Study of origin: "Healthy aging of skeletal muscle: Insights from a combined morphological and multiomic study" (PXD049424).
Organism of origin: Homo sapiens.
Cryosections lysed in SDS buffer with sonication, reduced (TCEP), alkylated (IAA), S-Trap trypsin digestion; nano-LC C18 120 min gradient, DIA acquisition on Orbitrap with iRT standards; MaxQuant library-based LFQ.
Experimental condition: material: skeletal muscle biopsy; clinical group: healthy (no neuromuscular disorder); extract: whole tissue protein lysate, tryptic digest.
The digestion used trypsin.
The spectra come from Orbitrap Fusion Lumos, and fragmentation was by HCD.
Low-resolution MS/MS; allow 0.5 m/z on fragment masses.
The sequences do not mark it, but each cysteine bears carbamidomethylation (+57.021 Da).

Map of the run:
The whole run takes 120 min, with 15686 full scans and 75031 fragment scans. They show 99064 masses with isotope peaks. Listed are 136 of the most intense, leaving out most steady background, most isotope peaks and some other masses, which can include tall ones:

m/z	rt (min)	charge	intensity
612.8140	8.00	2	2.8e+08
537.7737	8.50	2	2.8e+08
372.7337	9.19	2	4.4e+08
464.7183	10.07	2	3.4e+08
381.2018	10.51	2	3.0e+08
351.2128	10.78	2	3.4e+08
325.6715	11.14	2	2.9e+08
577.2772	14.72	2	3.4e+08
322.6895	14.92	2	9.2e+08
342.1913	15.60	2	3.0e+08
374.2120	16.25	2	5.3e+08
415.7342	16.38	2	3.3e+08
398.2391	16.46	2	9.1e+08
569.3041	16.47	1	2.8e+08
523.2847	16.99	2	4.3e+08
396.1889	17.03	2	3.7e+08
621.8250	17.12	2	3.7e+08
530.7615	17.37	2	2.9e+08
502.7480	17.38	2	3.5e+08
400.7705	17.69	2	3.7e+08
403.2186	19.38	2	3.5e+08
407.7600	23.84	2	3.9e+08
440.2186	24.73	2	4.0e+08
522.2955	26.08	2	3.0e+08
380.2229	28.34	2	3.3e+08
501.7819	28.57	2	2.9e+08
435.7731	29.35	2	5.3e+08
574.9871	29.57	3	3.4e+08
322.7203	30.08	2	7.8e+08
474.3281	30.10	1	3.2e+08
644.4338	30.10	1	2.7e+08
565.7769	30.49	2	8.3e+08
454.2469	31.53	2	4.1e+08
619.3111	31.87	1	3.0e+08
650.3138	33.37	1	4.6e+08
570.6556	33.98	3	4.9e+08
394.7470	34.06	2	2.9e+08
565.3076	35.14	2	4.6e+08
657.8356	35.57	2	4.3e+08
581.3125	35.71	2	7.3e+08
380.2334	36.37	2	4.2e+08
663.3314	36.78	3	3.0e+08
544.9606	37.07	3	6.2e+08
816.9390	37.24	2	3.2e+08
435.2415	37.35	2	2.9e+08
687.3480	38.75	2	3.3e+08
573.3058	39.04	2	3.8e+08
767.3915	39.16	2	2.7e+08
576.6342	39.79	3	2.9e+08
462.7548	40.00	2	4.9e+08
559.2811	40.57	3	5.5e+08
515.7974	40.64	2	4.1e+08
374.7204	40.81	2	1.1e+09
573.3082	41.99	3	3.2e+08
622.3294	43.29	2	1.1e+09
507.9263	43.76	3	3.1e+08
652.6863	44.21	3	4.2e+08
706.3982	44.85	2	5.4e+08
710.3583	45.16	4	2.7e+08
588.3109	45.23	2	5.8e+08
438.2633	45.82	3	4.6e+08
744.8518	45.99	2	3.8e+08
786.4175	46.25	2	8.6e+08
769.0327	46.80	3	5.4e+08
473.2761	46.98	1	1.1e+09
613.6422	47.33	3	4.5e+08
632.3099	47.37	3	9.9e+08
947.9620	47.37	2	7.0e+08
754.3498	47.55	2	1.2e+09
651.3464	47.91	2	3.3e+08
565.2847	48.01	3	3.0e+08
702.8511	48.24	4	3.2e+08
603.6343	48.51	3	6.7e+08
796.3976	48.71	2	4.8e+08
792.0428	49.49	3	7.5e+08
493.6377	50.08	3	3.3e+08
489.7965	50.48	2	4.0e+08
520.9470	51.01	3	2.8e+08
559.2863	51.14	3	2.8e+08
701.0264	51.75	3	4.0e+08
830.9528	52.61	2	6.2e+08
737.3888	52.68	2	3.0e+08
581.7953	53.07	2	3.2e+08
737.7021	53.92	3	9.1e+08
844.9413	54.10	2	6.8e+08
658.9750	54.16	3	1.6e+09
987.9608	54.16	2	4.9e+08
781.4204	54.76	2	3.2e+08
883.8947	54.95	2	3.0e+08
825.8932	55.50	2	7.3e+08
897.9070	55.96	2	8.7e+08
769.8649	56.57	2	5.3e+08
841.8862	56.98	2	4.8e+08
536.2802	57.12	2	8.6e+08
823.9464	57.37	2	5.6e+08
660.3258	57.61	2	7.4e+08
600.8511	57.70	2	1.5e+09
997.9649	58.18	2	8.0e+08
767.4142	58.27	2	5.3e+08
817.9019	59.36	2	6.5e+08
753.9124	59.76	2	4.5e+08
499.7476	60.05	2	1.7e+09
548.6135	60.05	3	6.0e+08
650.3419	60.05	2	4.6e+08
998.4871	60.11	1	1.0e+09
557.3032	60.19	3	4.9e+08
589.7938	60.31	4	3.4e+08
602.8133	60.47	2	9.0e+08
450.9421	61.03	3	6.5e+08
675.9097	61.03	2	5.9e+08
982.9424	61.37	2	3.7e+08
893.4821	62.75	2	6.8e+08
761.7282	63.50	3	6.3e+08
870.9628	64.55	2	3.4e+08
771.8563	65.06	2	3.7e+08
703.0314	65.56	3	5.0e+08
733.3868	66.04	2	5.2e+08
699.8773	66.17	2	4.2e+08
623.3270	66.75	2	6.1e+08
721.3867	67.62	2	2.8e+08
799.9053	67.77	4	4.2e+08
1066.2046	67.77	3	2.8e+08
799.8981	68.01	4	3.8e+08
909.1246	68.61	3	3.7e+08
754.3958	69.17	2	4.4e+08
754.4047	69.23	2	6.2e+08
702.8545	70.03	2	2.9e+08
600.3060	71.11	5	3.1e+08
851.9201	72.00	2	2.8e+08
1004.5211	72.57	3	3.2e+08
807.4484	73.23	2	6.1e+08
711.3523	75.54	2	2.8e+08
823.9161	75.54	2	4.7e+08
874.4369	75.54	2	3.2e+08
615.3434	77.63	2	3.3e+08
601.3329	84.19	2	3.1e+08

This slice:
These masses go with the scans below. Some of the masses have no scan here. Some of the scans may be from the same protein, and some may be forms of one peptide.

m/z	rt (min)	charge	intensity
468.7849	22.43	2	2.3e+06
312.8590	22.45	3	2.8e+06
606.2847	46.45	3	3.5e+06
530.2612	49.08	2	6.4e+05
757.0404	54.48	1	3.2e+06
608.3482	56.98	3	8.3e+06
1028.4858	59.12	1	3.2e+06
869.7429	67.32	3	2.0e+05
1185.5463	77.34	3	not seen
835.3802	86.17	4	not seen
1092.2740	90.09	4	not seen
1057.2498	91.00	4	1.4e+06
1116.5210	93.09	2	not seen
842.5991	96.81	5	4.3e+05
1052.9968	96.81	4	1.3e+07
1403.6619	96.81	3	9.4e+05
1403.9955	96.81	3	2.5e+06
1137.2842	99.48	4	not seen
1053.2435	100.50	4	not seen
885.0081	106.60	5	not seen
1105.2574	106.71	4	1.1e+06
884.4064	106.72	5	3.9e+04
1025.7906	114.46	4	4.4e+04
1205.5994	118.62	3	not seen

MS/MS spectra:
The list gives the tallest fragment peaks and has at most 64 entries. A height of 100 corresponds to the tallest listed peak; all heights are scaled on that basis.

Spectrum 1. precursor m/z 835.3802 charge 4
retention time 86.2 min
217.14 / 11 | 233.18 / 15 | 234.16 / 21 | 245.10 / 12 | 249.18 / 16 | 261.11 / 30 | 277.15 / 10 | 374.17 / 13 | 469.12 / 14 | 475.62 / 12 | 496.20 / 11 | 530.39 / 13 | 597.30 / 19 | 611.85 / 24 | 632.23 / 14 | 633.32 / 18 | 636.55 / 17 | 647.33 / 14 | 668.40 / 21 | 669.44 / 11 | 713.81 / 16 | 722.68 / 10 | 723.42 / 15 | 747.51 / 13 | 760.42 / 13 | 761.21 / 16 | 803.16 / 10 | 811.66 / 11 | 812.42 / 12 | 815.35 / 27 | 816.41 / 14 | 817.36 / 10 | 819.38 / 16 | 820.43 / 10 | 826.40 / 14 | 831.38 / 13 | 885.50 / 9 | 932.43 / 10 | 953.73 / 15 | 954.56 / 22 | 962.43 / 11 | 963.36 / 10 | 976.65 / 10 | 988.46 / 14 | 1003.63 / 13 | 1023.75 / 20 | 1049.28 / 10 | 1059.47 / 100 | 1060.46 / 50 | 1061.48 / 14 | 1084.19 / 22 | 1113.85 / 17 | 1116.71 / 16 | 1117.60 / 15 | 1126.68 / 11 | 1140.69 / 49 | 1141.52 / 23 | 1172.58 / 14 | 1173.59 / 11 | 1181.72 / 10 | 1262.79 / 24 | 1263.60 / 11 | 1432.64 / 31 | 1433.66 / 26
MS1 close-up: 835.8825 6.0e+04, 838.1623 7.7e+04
Peptide: DSEHYKAFEDAAEEFHPYIPFFATFDSK
Est. probability: 99%
Other contenders: none found
From: Calsequestrin-1 (CASQ1, P31415)
Explained peaks: 1059.47 (y9); 1060.46 (y9 M+1); 1140.69 (b19(2+)); 1432.64 (y12); 815.35 (y7); 1433.66 (y12 M+1); 1262.79 (b21(2+)); 611.85 (b10(2+)); 1084.19 (b18(2+)); 668.40 (y6); 234.16 (y2); 1023.75 (y17(2+)); 597.30 (y5); 1116.71 (y19(2+)); 647.33 (b11(2+)); 988.46 (y16(2+)); 816.41 (y7 M+1); 1172.58 (y10); 469.12 (b4); 632.23 (b5); 530.39 (y9(2+)); 760.42 (b6); 747.51 (b13(2+)); 831.38 (b7); 217.14 (y2-NH3); 962.43 (y8); 669.44 (y6 M+1); 1173.59 (y10 M+1); 496.20 (y4); 885.50 (b15(2+))

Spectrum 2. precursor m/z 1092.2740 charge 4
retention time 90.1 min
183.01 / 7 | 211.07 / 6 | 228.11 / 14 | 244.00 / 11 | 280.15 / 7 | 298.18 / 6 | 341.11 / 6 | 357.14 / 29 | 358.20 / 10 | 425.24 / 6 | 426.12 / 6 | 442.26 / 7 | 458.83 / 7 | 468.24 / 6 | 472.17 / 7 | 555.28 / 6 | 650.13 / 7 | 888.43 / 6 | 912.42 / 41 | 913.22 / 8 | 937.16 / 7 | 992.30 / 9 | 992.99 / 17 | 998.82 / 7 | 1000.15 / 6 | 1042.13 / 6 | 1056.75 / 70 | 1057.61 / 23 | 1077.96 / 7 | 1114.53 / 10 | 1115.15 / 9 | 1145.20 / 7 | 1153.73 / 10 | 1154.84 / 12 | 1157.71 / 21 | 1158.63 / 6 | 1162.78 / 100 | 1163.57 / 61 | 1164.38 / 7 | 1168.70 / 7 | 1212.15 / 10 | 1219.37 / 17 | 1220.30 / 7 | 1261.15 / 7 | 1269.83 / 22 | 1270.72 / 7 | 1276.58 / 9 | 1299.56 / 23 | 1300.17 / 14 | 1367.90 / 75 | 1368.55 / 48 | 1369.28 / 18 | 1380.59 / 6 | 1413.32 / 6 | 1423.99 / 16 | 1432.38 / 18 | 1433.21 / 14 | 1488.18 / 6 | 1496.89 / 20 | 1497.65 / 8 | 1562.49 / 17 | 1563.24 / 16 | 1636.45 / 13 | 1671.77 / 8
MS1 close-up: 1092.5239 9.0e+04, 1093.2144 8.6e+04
Peptide: LNEIDFYEAFMEEPVTIPDKPNSEEEIVNFVEEHRR picked at isotope +1
Est. probability: 45%
Other contenders: LNEIDFYEAFMEEPVTIPDKPNSEEEIVN[Deamidated]FVEEHRR (confidence 25%); LNEIDFYEAFMEEPVTIPDKPN[Deamidated]SEEEIVNFVEEHRR (confidence 10%)
From: Calsequestrin-1 (CASQ1, P31415)
Explained peaks under the best match: 1162.78 (y19(2+)); 1367.90 (y23(2+)); 1056.75 (y17(2+)); 912.42 (y23(3+)); 357.14 (b3); 1299.56 (y32(3+)); 1269.83 (y21(2+)); 1157.71 (y29(3+)); 1496.89 (y25(2+)); 1432.38 (y24(2+)); 1562.49 (y26(2+)); 1219.37 (y20(2+)); 228.11 (b2); 1212.15 (y30(3+)); 358.20 (b3 M+1); 1153.73 (y19-H2O(2+)); 1114.53 (y18(2+) or y28(3+)); 992.30 (y25-H2O(3+) or y16(2+)); 1671.77 (y28(2+)); 650.13 (y10(2+)); 442.26 (a4); 1168.70 (y9-NH3); 1042.13 (y26(3+)); 468.24 (y3); 211.07 (b2-NH3)

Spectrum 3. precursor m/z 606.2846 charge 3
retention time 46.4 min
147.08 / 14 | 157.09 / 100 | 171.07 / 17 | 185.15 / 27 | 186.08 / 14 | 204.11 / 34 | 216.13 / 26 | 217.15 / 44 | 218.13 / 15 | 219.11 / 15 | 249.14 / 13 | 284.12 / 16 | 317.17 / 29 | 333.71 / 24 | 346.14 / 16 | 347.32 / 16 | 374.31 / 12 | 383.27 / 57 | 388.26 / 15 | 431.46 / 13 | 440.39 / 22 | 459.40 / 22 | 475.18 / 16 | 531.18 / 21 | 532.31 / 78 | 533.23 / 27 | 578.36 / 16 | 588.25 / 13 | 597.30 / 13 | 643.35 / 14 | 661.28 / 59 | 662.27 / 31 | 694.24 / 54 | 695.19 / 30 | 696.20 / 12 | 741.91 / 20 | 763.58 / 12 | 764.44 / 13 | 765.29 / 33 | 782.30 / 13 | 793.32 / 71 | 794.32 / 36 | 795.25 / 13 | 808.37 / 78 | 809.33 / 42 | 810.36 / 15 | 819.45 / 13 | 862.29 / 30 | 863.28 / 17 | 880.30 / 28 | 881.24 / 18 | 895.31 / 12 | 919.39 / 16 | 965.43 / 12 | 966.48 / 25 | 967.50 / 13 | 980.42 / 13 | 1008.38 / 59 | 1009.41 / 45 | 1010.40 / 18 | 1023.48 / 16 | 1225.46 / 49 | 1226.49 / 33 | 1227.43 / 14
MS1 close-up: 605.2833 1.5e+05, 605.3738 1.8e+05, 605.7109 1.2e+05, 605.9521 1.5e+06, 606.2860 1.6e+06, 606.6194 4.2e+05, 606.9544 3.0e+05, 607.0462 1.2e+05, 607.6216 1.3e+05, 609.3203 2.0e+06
Peptide: DSGRDYVSQFEGSALGK picked at isotope +1
Est. probability: 70%
Other contenders: DSGRDYVSQ[Deamidated]FEGSALGK (confidence 20%)
From: Apolipoprotein A-I (APOA1, P02647)
Explained peaks under the best match: 532.31 (y6); 808.37 (y8); 793.32 (b7); 1008.38 (b9); 661.28 (y7); 694.24 (b6); 1009.41 (b9 M+1); 809.33 (y8 M+1); 794.32 (b7 M+1); 204.11 (y2); 765.29 (a7); 662.27 (y7 M+1); 695.19 (b6 M+1); 862.29 (b8-H2O); 317.17 (y3); 880.30 (b8); 533.23 (y6 M+1); 531.18 (b5); 881.24 (b8 M+1); 863.28 (b8-H2O M+1); 578.36 (b10(2+)); 1023.48 (y10); 475.18 (y5); 919.39 (y9-NH3); 388.26 (y4); 643.35 (y12(2+) or y7-H2O); 147.08 (y1)

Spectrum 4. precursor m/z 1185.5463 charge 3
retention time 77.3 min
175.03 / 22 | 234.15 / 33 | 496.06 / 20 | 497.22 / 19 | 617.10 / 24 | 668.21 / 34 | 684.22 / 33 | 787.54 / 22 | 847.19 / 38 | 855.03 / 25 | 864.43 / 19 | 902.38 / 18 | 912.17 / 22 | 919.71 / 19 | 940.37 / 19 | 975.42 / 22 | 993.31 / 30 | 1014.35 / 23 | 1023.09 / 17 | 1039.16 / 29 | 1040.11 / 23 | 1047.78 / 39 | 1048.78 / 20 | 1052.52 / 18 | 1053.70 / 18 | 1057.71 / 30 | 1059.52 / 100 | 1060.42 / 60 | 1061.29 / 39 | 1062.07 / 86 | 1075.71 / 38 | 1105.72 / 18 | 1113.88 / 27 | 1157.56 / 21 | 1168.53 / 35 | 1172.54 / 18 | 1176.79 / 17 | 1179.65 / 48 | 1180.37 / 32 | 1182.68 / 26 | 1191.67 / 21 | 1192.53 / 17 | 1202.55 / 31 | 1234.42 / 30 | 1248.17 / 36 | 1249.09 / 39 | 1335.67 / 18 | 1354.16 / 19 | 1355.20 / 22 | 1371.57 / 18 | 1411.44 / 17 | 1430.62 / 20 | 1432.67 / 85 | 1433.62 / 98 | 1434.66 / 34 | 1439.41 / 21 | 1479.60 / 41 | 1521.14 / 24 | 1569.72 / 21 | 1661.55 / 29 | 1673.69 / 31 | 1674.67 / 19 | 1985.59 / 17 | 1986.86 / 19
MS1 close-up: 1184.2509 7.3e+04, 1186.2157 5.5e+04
Peptide: SKDSEHYKAFEDAAEEFHPYIPFFATFDSK picked at isotope +1
Est. probability: 99%
Other contenders: none found
From: Calsequestrin-1 (CASQ1, P31415)
Explained peaks: 1059.52 (y9); 1432.67 (y12); 1060.42 (y9 M+1); 1479.60 (b25(2+)); 847.19 (b7); 1248.17 (b21(2+)); 668.21 (y6); 234.15 (y2); 684.22 (b6); 993.31 (b17(2+)); 1113.88 (y28(3+)); 1182.68 (b20-H2O(2+)); 855.03 (b15(2+)); 1521.14 (b26-NH3(2+) or b26-H2O(2+)); 175.03 (y3(2+)); 975.42 (b8); 1191.67 (b20(2+)); 1569.72 (y13); 496.06 (y4); 919.71 (b16(2+)); 1354.16 (y23(2+)); 1172.54 (y10); 1335.67 (y11); 1052.52 (b18-H2O(2+))

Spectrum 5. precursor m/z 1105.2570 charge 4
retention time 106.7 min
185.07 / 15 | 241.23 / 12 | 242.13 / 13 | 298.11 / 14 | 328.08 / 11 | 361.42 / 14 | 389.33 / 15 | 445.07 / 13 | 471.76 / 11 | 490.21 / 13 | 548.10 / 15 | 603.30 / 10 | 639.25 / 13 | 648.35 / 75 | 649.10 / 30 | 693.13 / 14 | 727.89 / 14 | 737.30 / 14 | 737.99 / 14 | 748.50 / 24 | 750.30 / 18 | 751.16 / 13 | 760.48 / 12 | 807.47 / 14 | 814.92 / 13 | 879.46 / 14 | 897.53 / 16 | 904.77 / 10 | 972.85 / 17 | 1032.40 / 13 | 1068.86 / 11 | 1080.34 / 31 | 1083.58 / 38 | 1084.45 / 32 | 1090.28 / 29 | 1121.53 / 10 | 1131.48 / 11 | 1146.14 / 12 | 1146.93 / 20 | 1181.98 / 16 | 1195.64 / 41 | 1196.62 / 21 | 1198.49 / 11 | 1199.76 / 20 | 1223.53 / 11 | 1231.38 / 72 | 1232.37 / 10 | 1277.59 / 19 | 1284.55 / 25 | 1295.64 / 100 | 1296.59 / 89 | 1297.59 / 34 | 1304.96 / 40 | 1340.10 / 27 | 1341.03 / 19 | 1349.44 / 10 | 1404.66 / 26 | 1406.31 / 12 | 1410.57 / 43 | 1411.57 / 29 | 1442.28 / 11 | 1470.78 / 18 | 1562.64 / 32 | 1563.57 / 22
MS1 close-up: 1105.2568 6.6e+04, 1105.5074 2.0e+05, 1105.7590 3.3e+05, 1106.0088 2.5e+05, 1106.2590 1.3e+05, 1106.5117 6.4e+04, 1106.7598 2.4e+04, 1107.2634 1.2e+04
Peptide: LKPESMYETWEDDMDGIHIVAFAEEADPDGFEFLETLK
Est. probability: 90%
Other contenders: none found
From: Calsequestrin-1 (CASQ1, P31415)
Explained peaks: 1295.64 (y11); 1296.59 (y11 M+1); 648.35 (y11(2+)); 1231.38 (b21(2+)); 1410.57 (y12); 1195.64 (b20(2+)); 1304.96 (b22(2+)); 1083.58 (y9); 1084.45 (y9 M+1); 1562.64 (b27(2+)); 1411.57 (y12 M+1); 1340.10 (b23(2+)); 1404.66 (b24(2+)); 1277.59 (y11-H2O); 750.30 (y6); 879.46 (y7); 361.42 (y3); 490.21 (y4); 242.13 (b2); 1146.14 (b19(2+)); 1198.49 (y10); 1121.53 (y20(2+)); 603.30 (y5)

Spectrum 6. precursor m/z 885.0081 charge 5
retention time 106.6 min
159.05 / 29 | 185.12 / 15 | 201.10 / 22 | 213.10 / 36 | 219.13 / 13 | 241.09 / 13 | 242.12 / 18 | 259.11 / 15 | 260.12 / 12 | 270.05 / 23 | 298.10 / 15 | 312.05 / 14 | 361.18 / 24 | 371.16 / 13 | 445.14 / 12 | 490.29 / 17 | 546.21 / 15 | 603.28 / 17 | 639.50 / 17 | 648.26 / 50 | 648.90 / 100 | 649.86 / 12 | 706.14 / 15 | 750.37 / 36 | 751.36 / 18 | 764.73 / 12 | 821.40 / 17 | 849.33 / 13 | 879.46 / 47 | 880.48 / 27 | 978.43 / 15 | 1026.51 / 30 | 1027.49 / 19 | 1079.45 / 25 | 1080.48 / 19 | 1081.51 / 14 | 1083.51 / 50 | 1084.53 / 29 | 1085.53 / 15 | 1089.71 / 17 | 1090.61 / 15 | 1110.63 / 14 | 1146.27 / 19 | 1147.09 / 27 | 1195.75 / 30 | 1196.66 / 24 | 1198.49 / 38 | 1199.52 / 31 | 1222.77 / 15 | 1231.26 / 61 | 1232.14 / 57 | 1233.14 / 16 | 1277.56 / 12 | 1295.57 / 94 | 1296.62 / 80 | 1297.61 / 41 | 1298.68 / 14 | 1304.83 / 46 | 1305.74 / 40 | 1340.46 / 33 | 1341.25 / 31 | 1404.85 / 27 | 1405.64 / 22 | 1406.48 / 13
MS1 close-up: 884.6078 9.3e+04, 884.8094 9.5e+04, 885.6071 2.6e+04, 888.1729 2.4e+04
Peptide: LKPESMYETWEDDMDGIHIVAFAEEADPDGFEFLETLK picked at isotope +3
Est. probability: 99%
Other contenders: none found
From: Calsequestrin-1 (CASQ1, P31415)
Explained peaks: 1295.57 (y11); 1296.62 (y11 M+1); 1231.26 (b21(2+)); 648.26 (y11(2+)); 1083.51 (y9); 879.46 (y7); 1304.83 (b22(2+)); 1198.49 (y10); 750.37 (y6); 1340.46 (b23(2+)); 1199.52 (y10 M+1); 1026.51 (y8); 1195.75 (b20(2+)); 1084.53 (y9 M+1); 159.05 (W immonium); 880.48 (y7 M+1); 1404.85 (b24(2+)); 1079.45 (b9); 361.18 (y3); 1027.49 (y8 M+1); 1146.27 (b19(2+)); 1080.48 (b9 M+1); 242.12 (b2); 751.36 (y6 M+1); 603.28 (y5); 490.29 (y4); 1089.71 (b18(2+)); 978.43 (b8); 849.33 (b7); 260.12 (y2); 1277.56 (y11-H2O)

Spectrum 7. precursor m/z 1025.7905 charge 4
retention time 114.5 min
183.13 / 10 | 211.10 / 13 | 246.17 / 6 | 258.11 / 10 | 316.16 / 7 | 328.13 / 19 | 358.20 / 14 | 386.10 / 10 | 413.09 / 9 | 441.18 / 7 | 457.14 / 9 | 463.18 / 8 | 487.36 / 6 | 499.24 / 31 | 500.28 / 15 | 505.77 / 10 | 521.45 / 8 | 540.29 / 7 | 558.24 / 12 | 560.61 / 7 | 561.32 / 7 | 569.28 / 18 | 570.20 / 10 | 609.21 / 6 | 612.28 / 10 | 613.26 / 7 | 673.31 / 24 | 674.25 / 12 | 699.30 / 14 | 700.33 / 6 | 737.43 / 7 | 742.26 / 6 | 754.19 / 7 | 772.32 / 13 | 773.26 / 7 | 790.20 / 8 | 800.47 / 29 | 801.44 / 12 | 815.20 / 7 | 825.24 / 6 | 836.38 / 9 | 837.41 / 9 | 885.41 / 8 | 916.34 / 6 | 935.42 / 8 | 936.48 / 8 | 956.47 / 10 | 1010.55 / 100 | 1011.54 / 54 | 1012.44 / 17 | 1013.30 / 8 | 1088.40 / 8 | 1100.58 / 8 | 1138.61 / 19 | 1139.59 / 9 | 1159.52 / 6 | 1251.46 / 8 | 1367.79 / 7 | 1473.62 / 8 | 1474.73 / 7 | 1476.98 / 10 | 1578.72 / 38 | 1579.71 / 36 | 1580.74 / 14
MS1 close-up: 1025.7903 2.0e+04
Peptide: AWQTATTTLNASNLIYPIFVTDVPDDIQPITSLPGVAR picked at isotope +1
Est. probability: 85%
Other contenders: none found
From: Delta-aminolevulinic acid dehydratase (ALAD, P13716)
Explained peaks: 1010.55 (y10); 1011.54 (y10 M+1); 1578.72 (y15); 1579.71 (y15 M+1); 499.24 (y5); 800.47 (y8); 328.13 (y3-NH3); 1138.61 (y11); 699.30 (y7); 358.20 (a3); 558.24 (b5); 801.44 (y8 M+1); 612.28 (y6); 505.77 (y10(2+)); 258.11 (b2); 386.10 (b3); 956.47 (b9-H2O); 1139.59 (y11 M+1); 457.14 (y9(2+)); 1088.40 (b10); 790.20 (y15(2+)); 1473.62 (b14); 1474.73 (b14 M+1); 540.29 (b5-H2O); 737.43 (b14(2+)); 246.17 (y2); 1159.52 (b11); 700.33 (y7 M+1); 742.26 (b7-H2O); 487.36 (b4)

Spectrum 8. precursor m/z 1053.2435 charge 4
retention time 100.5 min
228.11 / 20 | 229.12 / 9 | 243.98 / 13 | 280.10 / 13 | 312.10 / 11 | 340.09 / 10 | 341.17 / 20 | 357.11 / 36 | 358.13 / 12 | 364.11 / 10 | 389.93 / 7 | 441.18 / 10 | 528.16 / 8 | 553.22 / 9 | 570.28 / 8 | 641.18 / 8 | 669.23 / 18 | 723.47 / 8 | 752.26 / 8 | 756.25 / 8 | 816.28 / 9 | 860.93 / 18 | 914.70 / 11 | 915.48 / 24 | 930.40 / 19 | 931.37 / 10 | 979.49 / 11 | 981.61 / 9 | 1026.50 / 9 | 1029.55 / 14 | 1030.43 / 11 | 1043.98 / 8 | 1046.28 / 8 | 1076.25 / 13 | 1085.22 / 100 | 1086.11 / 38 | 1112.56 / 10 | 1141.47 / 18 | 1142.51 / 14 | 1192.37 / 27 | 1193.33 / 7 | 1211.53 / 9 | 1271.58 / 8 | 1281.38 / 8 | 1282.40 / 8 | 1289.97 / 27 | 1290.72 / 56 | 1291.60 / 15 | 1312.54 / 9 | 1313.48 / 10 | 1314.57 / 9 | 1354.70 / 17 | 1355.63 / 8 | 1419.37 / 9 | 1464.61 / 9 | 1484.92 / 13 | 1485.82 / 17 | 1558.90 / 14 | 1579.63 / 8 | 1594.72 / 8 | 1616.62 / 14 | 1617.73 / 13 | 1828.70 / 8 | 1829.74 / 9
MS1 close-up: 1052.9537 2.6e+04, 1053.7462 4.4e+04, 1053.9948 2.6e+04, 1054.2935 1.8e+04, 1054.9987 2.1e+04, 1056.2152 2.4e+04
Peptide: LNEIDFYEAFMEEPVTIPDKPN[Deamidated]SEEEIVNFVEEHR
Est. probability: 85%
Other contenders: none found
From: Calsequestrin-1 (CASQ1, P31415)
Explained peaks: 1085.22 (y18(2+)); 357.11 (b3); 1289.97 (y22(2+)); 1192.37 (y20(2+)); 228.11 (b2); 930.40 (y7); 1141.47 (y19(2+)); 669.23 (y5); 1354.70 (y23(2+)); 1029.55 (y8); 1142.51 (y9); 1616.62 (y13); 1617.73 (y13 M+1); 1484.92 (y25(2+)); 358.13 (b3 M+1); 1030.43 (y8 M+1); 312.10 (y2); 441.18 (y3); 340.09 (b3-NH3); 931.37 (y7 M+1); 816.28 (y6); 553.22 (y4-NH3); 1829.74 (y15 M+1); 1419.37 (y24(2+)); 1828.70 (y15); 570.28 (y4); 1271.58 (y10)

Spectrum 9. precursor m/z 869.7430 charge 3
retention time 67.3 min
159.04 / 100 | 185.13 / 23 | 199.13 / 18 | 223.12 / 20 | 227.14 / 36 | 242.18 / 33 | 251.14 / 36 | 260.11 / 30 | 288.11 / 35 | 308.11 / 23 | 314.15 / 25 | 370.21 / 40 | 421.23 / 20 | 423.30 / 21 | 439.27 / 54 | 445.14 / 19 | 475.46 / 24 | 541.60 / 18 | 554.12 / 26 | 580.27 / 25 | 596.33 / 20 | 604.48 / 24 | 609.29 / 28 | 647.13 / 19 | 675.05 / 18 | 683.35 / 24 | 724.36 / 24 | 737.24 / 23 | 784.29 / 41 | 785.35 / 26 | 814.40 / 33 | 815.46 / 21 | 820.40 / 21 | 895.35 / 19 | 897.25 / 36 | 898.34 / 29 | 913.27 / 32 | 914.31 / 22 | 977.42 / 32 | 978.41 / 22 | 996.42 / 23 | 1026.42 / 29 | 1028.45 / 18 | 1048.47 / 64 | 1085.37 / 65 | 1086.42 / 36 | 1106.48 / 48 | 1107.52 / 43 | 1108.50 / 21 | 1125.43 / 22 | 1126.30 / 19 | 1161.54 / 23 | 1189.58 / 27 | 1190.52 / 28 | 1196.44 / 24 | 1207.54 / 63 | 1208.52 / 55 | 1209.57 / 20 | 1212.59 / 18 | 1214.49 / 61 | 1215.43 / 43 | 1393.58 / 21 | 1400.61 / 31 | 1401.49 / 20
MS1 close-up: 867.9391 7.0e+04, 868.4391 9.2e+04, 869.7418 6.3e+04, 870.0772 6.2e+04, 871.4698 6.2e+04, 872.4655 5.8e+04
Peptide: KLKPESMYETWEDDMDGIHIVA
Est. probability: 99%
Other contenders: none found
From: Calsequestrin-1 (CASQ1, P31415)
Explained peaks: 159.04 (W immonium); 1085.37 (y10); 1207.54 (b10); 1214.49 (y11); 1208.52 (b10 M+1); 439.27 (y4); 1106.48 (b9); 1215.43 (y11 M+1); 370.21 (b3); 1086.42 (y10 M+1); 897.25 (y15(2+)); 242.18 (b2); 814.40 (b7); 977.42 (b8); 1400.61 (y12); 1190.52 (b10-NH3); 609.29 (y6); 1189.58 (b10-H2O); 724.36 (y7); 683.35 (b6); 604.48 (b10(2+)); 1196.44 (y11-H2O); 978.41 (b8 M+1); 815.46 (b7 M+1); 1393.58 (b11); 596.33 (b5); 421.23 (y4-H2O); 1401.49 (y12 M+1); 1028.45 (b17(2+))

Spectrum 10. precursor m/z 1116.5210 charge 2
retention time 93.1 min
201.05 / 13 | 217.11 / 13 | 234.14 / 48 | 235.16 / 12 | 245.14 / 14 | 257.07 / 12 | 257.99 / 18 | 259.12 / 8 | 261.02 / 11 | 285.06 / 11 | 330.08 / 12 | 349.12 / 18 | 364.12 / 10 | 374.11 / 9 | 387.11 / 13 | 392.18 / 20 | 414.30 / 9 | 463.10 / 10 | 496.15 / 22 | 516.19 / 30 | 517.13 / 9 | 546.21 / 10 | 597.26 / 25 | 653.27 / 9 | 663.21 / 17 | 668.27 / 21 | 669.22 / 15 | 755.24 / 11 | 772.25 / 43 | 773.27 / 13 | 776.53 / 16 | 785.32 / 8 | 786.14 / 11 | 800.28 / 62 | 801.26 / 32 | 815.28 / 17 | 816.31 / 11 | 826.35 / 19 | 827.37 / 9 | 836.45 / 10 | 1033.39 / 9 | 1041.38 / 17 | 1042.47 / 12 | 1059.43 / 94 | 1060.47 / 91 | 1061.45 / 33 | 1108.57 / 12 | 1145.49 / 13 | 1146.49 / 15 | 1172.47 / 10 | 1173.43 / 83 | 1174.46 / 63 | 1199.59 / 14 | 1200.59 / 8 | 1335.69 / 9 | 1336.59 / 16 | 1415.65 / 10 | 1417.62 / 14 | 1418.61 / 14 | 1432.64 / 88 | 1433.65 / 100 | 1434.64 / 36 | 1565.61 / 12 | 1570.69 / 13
Against scan 1, the neutral mass is about 1106.46 Da lighter. Shared peaks include that scan's y2, y4, y5, y6, y7, y9, y10 and y12.
Peptide: DAAEEFHPYIPFFATFDSK
Est. probability: 99%
Other contenders: none found
From: Calsequestrin-1 (CASQ1, P31415)
Explained peaks: 1059.43 (y9); 1432.64 (y12); 1173.43 (b10); 1174.46 (b10 M+1); 800.28 (b7); 234.14 (y2); 772.25 (a7); 801.26 (b7 M+1); 516.19 (b5); 597.26 (y5); 496.15 (y4); 668.27 (y6); 349.12 (y3); 257.99 (b3); 815.28 (y7); 663.21 (b6); 776.53 (y13-H2O(2+)); 1418.61 (b12 M+1); 1417.62 (b12); 387.11 (b4); 217.11 (y2-NH3); 1145.49 (a10); 816.31 (y7 M+1); 1415.65 (y12-NH3); 1172.47 (y10); 1335.69 (y11); 517.13 (b5 M+1); 785.32 (y13(2+))

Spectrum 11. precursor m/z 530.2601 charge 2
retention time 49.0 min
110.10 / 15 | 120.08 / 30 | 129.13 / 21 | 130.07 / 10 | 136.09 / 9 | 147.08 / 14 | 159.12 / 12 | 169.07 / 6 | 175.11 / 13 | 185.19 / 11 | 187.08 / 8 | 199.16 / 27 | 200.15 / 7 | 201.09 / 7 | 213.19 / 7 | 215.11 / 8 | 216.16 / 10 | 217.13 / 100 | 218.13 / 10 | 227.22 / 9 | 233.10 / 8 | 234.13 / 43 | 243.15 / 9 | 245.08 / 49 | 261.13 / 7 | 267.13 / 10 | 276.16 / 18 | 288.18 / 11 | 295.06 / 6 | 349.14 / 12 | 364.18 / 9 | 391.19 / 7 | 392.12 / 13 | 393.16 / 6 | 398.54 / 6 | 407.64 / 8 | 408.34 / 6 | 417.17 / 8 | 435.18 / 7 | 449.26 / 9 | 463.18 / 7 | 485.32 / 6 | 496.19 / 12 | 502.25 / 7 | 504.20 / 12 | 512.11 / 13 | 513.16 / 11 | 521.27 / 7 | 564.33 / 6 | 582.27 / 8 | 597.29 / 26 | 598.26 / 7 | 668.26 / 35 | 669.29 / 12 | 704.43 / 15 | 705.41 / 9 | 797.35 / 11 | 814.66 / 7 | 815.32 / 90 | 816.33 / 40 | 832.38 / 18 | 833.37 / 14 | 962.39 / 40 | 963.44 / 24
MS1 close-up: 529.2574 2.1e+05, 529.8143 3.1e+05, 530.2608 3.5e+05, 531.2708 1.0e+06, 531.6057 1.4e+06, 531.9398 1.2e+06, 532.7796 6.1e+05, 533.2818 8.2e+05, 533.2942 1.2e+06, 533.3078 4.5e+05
Against scan 10, this peptide measures about 1172.52 Da lighter. Shared peaks include that scan's y2, y3, y4, y5, y6 and y7. Moved by the same mass: scan 10's b12 to 245.08 (b2 here).
Peptide: PFFATFDSK
Est. probability: 99%
Other contenders: none found
From: Calsequestrin-1 (CASQ1, P31415)
Explained peaks: 217.13 (a2); 815.32 (y7); 245.08 (b2); 234.13 (y2); 816.33 (y7 M+1); 962.39 (y8); 668.26 (y6); 120.08 (F immonium); 597.29 (y5); 963.44 (y8 M+1); 129.13 (y1-H2O); 147.08 (y1); 392.12 (b3); 669.29 (y6 M+1); 349.14 (y3); 496.19 (y4); 797.35 (y7-H2O); 216.16 (y2-H2O); 364.18 (a3); 521.27 (prec-H2O(2+)); 598.26 (y5 M+1); 435.18 (a4); 463.18 (b4); 408.34 (y7(2+)); 564.33 (b5)

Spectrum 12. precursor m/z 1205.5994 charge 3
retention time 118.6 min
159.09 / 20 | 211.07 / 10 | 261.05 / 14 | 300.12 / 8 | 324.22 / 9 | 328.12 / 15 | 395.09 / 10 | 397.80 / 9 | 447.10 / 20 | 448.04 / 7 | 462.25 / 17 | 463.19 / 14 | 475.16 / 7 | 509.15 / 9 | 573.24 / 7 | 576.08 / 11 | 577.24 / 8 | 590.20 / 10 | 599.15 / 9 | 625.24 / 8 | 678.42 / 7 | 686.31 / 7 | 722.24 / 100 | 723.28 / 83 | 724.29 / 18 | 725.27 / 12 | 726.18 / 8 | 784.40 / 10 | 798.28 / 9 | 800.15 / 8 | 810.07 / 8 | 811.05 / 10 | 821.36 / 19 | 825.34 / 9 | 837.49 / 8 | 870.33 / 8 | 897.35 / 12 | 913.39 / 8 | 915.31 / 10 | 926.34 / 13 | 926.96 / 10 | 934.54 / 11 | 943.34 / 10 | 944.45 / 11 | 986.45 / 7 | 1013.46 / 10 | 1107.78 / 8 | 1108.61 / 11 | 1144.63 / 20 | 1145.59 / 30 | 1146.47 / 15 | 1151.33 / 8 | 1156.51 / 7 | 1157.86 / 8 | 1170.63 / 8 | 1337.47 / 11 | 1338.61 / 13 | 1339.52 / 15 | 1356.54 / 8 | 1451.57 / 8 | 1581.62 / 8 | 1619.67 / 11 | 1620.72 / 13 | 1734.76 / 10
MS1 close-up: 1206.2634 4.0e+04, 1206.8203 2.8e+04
Peptide: AVAQDNTENPDLSIIWIDPDDFPLLVPYWEK picked at isotope +1
Est. probability: 55%
Other contenders: AVAQDNTEN[Deamidated]PDLSIIWIDPDDFPLLVPYWEK (confidence 30%)
Either deamidation, or the instrument picked a heavier isotope.
From: Calsequestrin-1 (CASQ1, P31415), if the peptide is right
Explained peaks under the best match: 722.24 (y5); 1144.63 (y9); 159.09 (W immonium); 821.36 (y6); 462.25 (y3); 1338.61 (b13-NH3); 926.34 (b9-NH3); 934.54 (y7); 943.34 (b9); 1734.76 (b30(2+)); 599.15 (b6); 810.07 (y13(2+)); 625.24 (y4); 300.12 (b6(2+)); 1451.57 (b14-NH3); 678.42 (b13(2+))

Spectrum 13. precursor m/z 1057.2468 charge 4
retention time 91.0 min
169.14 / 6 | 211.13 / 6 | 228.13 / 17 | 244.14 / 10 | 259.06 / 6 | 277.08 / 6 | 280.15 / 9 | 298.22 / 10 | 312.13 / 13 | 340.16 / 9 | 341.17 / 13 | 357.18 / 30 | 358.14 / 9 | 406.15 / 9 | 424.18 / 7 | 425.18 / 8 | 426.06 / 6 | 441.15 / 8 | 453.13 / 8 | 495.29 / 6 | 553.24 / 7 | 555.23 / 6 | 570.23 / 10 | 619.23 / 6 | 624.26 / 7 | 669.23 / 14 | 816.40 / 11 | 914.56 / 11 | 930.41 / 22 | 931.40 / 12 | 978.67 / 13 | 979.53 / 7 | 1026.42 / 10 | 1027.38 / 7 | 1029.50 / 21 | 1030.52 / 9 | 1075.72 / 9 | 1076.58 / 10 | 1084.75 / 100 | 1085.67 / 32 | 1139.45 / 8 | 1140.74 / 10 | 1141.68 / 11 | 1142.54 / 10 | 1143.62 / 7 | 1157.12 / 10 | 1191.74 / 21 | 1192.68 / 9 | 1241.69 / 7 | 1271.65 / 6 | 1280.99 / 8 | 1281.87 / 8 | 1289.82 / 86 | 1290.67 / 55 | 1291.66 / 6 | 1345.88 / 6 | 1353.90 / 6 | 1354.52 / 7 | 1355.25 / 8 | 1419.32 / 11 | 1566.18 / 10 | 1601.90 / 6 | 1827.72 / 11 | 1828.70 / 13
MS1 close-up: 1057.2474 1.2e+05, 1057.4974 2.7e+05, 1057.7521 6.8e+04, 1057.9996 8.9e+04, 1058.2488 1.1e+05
Peptide: LNEIDFYEAFM[Oxidation]EEPVTIPDKPNSEEEIVNFVEEHR picked at isotope +1
Est. probability: 45%
Other contenders: LNEIDFYEAFM[Oxidation]EEPVTIPDKPN[Deamidated]SEEEIVNFVEEHR (confidence 30%)
Either deamidation, or the instrument picked a heavier isotope.
From: Calsequestrin-1 (CASQ1, P31415), if the peptide is right
Explained peaks under the best match: 1084.75 (y18(2+)); 1289.82 (y22(2+)); 357.18 (b3); 930.41 (y7); 1191.74 (y20(2+)); 1029.50 (y8); 228.13 (b2); 669.23 (y5); 978.67 (y16(2+)); 1828.70 (y15 M+1); 312.13 (y2); 931.40 (y7 M+1); 1827.72 (y15); 914.56 (y15(2+)); 816.40 (y6); 1142.54 (y9); 1566.18 (y26(2+)); 570.23 (y4); 358.14 (b3 M+1); 1075.72 (y18-H2O(2+)); 1030.52 (y8 M+1); 340.16 (b3-NH3); 453.13 (b4-NH3); 441.15 (y3); 553.24 (y4-NH3); 424.18 (y3-NH3); 1143.62 (y9 M+1); 1271.65 (y10); 211.13 (b2-NH3)

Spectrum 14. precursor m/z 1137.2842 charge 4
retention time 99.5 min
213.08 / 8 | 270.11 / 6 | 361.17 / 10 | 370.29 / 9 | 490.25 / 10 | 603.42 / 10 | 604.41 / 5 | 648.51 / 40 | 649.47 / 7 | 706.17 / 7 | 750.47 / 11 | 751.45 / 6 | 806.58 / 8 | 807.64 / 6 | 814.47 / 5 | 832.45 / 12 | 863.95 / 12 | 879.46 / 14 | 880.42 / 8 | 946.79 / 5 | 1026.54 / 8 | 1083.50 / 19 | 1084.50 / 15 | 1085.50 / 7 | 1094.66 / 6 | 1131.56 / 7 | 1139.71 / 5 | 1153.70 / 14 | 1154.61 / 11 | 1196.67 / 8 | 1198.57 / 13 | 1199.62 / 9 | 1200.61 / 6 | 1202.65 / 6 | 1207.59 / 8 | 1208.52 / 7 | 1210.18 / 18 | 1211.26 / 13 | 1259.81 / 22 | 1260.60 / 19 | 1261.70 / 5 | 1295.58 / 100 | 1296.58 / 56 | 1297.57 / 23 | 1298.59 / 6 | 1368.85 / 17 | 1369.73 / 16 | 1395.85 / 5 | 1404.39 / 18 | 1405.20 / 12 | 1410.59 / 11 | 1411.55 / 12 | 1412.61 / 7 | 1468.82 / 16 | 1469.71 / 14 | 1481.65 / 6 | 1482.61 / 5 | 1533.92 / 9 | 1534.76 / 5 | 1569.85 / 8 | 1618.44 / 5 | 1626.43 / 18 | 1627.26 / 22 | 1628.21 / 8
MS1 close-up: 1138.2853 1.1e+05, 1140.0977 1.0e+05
Compared with scan 5, the neutral mass is about 128.11 Da heavier. Shared peaks include scan 5's y5, y6, y7, y9, y10, y11, y11(2+) and y12. Shifted by that mass, divided by the ion's charge: that scan's b2 to 370.29 (b3 here), b19(2+) to 1210.18 (b20(2+) here), b20(2+) to 1259.81 (b21(2+) here), b22(2+) to 1368.85 (b23(2+) here), b23(2+) to 1404.39 (b24(2+) here).
Peptide: KLKPESMYETWEDDMDGIHIVAFAEEADPDGFEFLETLK
Est. probability: 99%
Other contenders: none found
From: Calsequestrin-1 (CASQ1, P31415)
Explained peaks: 1295.58 (y11); 1296.58 (y11 M+1); 648.51 (y11(2+)); 1259.81 (b21(2+)); 1083.50 (y9); 1626.43 (b28(2+)); 1404.39 (b24(2+)); 1210.18 (b20(2+)); 1368.85 (b23(2+)); 1468.82 (b25(2+)); 1084.50 (y9 M+1); 879.46 (y7); 1153.70 (b19(2+)); 1198.57 (y10); 863.95 (b22(3+)); 1411.55 (y12 M+1); 1410.59 (y12); 750.47 (y6); 490.25 (y4); 361.17 (y3); 603.42 (y5); 370.29 (b3); 1199.62 (y10 M+1); 1207.59 (b10); 880.42 (y7 M+1); 1026.54 (y8); 1208.52 (b10 M+1); 751.45 (y6 M+1); 1481.65 (y13); 814.47 (b7); 1482.61 (y13 M+1)

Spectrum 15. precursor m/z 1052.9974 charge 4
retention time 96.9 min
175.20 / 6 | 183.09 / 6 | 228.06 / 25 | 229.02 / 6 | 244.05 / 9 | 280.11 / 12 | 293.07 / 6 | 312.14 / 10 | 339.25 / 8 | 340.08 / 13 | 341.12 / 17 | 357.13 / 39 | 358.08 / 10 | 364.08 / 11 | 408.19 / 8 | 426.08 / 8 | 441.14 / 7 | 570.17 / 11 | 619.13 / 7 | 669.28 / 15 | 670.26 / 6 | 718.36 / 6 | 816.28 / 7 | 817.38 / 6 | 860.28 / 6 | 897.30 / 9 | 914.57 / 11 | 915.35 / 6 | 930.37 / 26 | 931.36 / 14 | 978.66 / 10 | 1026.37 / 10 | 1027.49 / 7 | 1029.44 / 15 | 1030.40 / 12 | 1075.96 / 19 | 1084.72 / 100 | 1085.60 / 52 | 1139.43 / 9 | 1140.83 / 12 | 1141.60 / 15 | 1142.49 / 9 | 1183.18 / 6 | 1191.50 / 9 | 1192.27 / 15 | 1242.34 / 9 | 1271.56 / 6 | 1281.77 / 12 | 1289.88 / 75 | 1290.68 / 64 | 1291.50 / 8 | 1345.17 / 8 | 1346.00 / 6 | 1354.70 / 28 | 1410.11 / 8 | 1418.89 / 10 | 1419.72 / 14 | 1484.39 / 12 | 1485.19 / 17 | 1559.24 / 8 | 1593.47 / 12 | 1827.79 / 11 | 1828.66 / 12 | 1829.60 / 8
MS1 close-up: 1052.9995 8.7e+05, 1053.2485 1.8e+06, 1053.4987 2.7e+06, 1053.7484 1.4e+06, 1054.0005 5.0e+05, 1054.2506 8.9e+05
Relative to scan 8, the neutral mass is about 0.98 Da lighter. Shared peaks include that scan's y5, y6, y7, y8, y9, y10, y22(2+) and y24(2+).
Peptide: LNEIDFYEAFMEEPVTIPDKPNSEEEIVNFVEEHR
Est. probability: 99%
Other contenders: none found
From: Calsequestrin-1 (CASQ1, P31415)
Explained peaks: 1084.72 (y18(2+)); 1289.88 (y22(2+)); 357.13 (b3); 930.37 (y7); 228.06 (b2); 1075.96 (y18-NH3(2+) or y18-H2O(2+)); 669.28 (y5); 1029.44 (y8); 931.36 (y7 M+1); 340.08 (b3-NH3); 1484.39 (y25(2+)); 1140.83 (y19(2+)); 1593.47 (y27(2+)); 914.57 (y15(2+) or b15(2+)); 1827.79 (y15 or b15); 570.17 (y4); 1418.89 (y24(2+)); 312.14 (y2); 978.66 (y16(2+)); 358.08 (b3 M+1); 1142.49 (y9); 1191.50 (y20(2+) or b20(2+)); 339.25 (b3-H2O); 1345.17 (y23-H2O(2+)); 816.28 (y6); 441.14 (y3); 293.07 (b5(2+)); 670.26 (y5 M+1); 860.28 (y22(3+)); 1271.56 (y10); 175.20 (y1)

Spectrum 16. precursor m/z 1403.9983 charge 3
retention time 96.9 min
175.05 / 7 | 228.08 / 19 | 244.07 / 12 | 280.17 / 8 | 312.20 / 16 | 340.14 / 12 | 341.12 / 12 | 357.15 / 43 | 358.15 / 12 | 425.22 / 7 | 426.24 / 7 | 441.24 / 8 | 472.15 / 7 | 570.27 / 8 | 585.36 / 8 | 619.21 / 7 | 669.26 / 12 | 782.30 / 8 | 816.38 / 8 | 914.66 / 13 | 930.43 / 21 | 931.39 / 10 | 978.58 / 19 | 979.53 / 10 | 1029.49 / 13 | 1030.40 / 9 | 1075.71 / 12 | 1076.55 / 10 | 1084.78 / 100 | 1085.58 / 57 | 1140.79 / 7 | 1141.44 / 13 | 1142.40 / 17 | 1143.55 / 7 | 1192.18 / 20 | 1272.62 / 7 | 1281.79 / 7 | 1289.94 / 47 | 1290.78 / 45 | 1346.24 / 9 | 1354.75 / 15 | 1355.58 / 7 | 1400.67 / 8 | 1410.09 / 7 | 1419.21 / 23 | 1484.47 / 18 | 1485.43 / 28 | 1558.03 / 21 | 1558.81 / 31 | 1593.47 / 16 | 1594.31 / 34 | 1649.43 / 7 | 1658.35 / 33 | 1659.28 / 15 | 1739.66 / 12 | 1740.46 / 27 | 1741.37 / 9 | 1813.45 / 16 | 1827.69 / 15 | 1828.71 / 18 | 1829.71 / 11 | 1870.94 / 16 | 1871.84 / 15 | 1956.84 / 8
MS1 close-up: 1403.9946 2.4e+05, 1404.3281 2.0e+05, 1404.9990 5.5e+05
Peptide: LNEIDFYEAFMEEPVTIPDKPN[Deamidated]SEEEIVNFVEEHR
Est. probability: 45%
Other contenders: LNEIDFYEAFMEEPVTIPDKPNSEEEIVN[Deamidated]FVEEHR (confidence 25%)
The fragments leave the site open.
From: Calsequestrin-1 (CASQ1, P31415), if the peptide is right
Explained peaks under the best match: 1084.78 (y18(2+)); 1289.94 (y22(2+)); 357.15 (b3); 1658.35 (y28(2+)); 1419.21 (y24(2+)); 1558.03 (y26(2+)); 930.43 (y7); 1192.18 (y20(2+)); 228.08 (b2); 1828.71 (y15); 1484.47 (y25(2+) or b12-H2O); 1593.47 (y27(2+)); 1813.45 (y30(2+)); 312.20 (y2); 1870.94 (y31(2+)); 1827.69 (b15); 1354.75 (y23(2+)); 1141.44 (y19(2+)); 1029.49 (y8); 669.26 (y5); 1739.66 (y29(2+)); 340.14 (b3-NH3); 358.15 (b3 M+1); 1829.71 (y15 M+1); 931.39 (y7 M+1); 1030.40 (y8 M+1); 1400.67 (y11); 570.27 (y4); 816.38 (y6); 1956.84 (y16); 441.24 (y3); 585.36 (b5); 1649.43 (y28-H2O(2+)); 175.05 (y1); 1410.09 (y24-H2O(2+))

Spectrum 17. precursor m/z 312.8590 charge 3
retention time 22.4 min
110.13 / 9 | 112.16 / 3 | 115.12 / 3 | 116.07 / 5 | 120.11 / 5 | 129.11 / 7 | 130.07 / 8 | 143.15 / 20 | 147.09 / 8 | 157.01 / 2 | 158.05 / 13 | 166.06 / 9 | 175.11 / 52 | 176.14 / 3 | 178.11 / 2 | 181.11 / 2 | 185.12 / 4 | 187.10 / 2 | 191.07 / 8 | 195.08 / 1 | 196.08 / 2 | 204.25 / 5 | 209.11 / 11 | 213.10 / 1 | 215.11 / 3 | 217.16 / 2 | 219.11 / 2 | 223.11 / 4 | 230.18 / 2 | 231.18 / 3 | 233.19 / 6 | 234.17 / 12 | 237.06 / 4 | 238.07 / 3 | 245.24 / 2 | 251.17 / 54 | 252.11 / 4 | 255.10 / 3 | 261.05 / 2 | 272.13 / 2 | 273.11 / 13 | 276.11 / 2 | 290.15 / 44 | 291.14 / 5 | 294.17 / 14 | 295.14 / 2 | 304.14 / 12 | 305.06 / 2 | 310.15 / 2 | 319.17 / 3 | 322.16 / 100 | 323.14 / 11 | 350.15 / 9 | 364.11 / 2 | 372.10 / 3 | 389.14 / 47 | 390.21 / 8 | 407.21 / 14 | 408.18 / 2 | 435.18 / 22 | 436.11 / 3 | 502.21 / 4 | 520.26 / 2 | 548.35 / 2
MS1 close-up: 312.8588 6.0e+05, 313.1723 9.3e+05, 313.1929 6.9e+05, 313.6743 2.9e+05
Peptide: IHALLVDR
Est. probability: 90%
Other contenders: HLVGLIER (confidence 5%)
More than one peptide fits the precursor and some of the fragments.
Explained peaks under the best match: 322.16 (b3); 251.17 (b2); 175.11 (y1); 389.14 (y3); 290.15 (y2); 435.18 (b4); 294.17 (a3); 273.11 (y2-NH3); 158.05 (y1-NH3); 304.14 (b3-H2O); 209.11 (b4-H2O(2+)); 110.13 (H immonium); 390.21 (y3 M+1); 223.11 (a2); 502.21 (y4); 436.11 (b4 M+1); 548.35 (b5)

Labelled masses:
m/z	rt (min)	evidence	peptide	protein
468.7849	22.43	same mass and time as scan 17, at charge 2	IHALLVDR	-
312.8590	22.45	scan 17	IHALLVDR	-
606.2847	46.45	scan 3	DSGRDYVSQFEGSALGK picked at isotope +1 (modification uncertain)	APOA1
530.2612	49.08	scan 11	PFFATFDSK	CASQ1
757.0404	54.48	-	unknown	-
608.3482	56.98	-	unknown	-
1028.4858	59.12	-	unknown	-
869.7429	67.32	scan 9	KLKPESMYETWEDDMDGIHIVA	CASQ1
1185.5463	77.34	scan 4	SKDSEHYKAFEDAAEEFHPYIPFFATFDSK picked at isotope +1	CASQ1
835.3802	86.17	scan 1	DSEHYKAFEDAAEEFHPYIPFFATFDSK	CASQ1
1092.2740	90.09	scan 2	LNEIDFYEAFMEEPVTIPDKPNSEEEIVNFVEEHRR picked at isotope +1 (modification uncertain)	CASQ1
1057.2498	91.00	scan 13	LNEIDFYEAFM[Oxidation]EEPVTIPDKPNSEEEIVNFVEEHR picked at isotope +1 (only a guess)	CASQ1, if the peptide is right
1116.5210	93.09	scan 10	DAAEEFHPYIPFFATFDSK	CASQ1
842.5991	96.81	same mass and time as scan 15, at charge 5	LNEIDFYEAFMEEPVTIPDKPNSEEEIVNFVEEHR	CASQ1
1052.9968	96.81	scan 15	LNEIDFYEAFMEEPVTIPDKPNSEEEIVNFVEEHR	CASQ1
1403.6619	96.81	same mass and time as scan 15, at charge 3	LNEIDFYEAFMEEPVTIPDKPNSEEEIVNFVEEHR	CASQ1
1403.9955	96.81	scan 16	LNEIDFYEAFMEEPVTIPDKPN[Deamidated]SEEEIVNFVEEHR (only a guess)	CASQ1, if the peptide is right
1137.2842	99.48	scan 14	KLKPESMYETWEDDMDGIHIVAFAEEADPDGFEFLETLK	CASQ1
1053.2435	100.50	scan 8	LNEIDFYEAFMEEPVTIPDKPN[Deamidated]SEEEIVNFVEEHR	CASQ1
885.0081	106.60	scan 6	LKPESMYETWEDDMDGIHIVAFAEEADPDGFEFLETLK picked at isotope +3	CASQ1
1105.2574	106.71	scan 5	LKPESMYETWEDDMDGIHIVAFAEEADPDGFEFLETLK	CASQ1
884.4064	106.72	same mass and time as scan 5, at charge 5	LKPESMYETWEDDMDGIHIVAFAEEADPDGFEFLETLK	CASQ1
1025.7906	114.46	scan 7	AWQTATTTLNASNLIYPIFVTDVPDDIQPITSLPGVAR picked at isotope +1	ALAD
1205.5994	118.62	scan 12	AVAQDNTENPDLSIIWIDPDDFPLLVPYWEK picked at isotope +1 (uncertain)	CASQ1, if the peptide is right

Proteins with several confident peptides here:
- Scans 1, 2, 4, 5, 6, 8, 9, 10, 11, 14 and 15: 9 peptides of Calsequestrin-1 (CASQ1, P31415). These scans cover residues 188-217, 226-261 and 266-304 of its 396 residues. Scans 12, 13 and 16 may belong here too.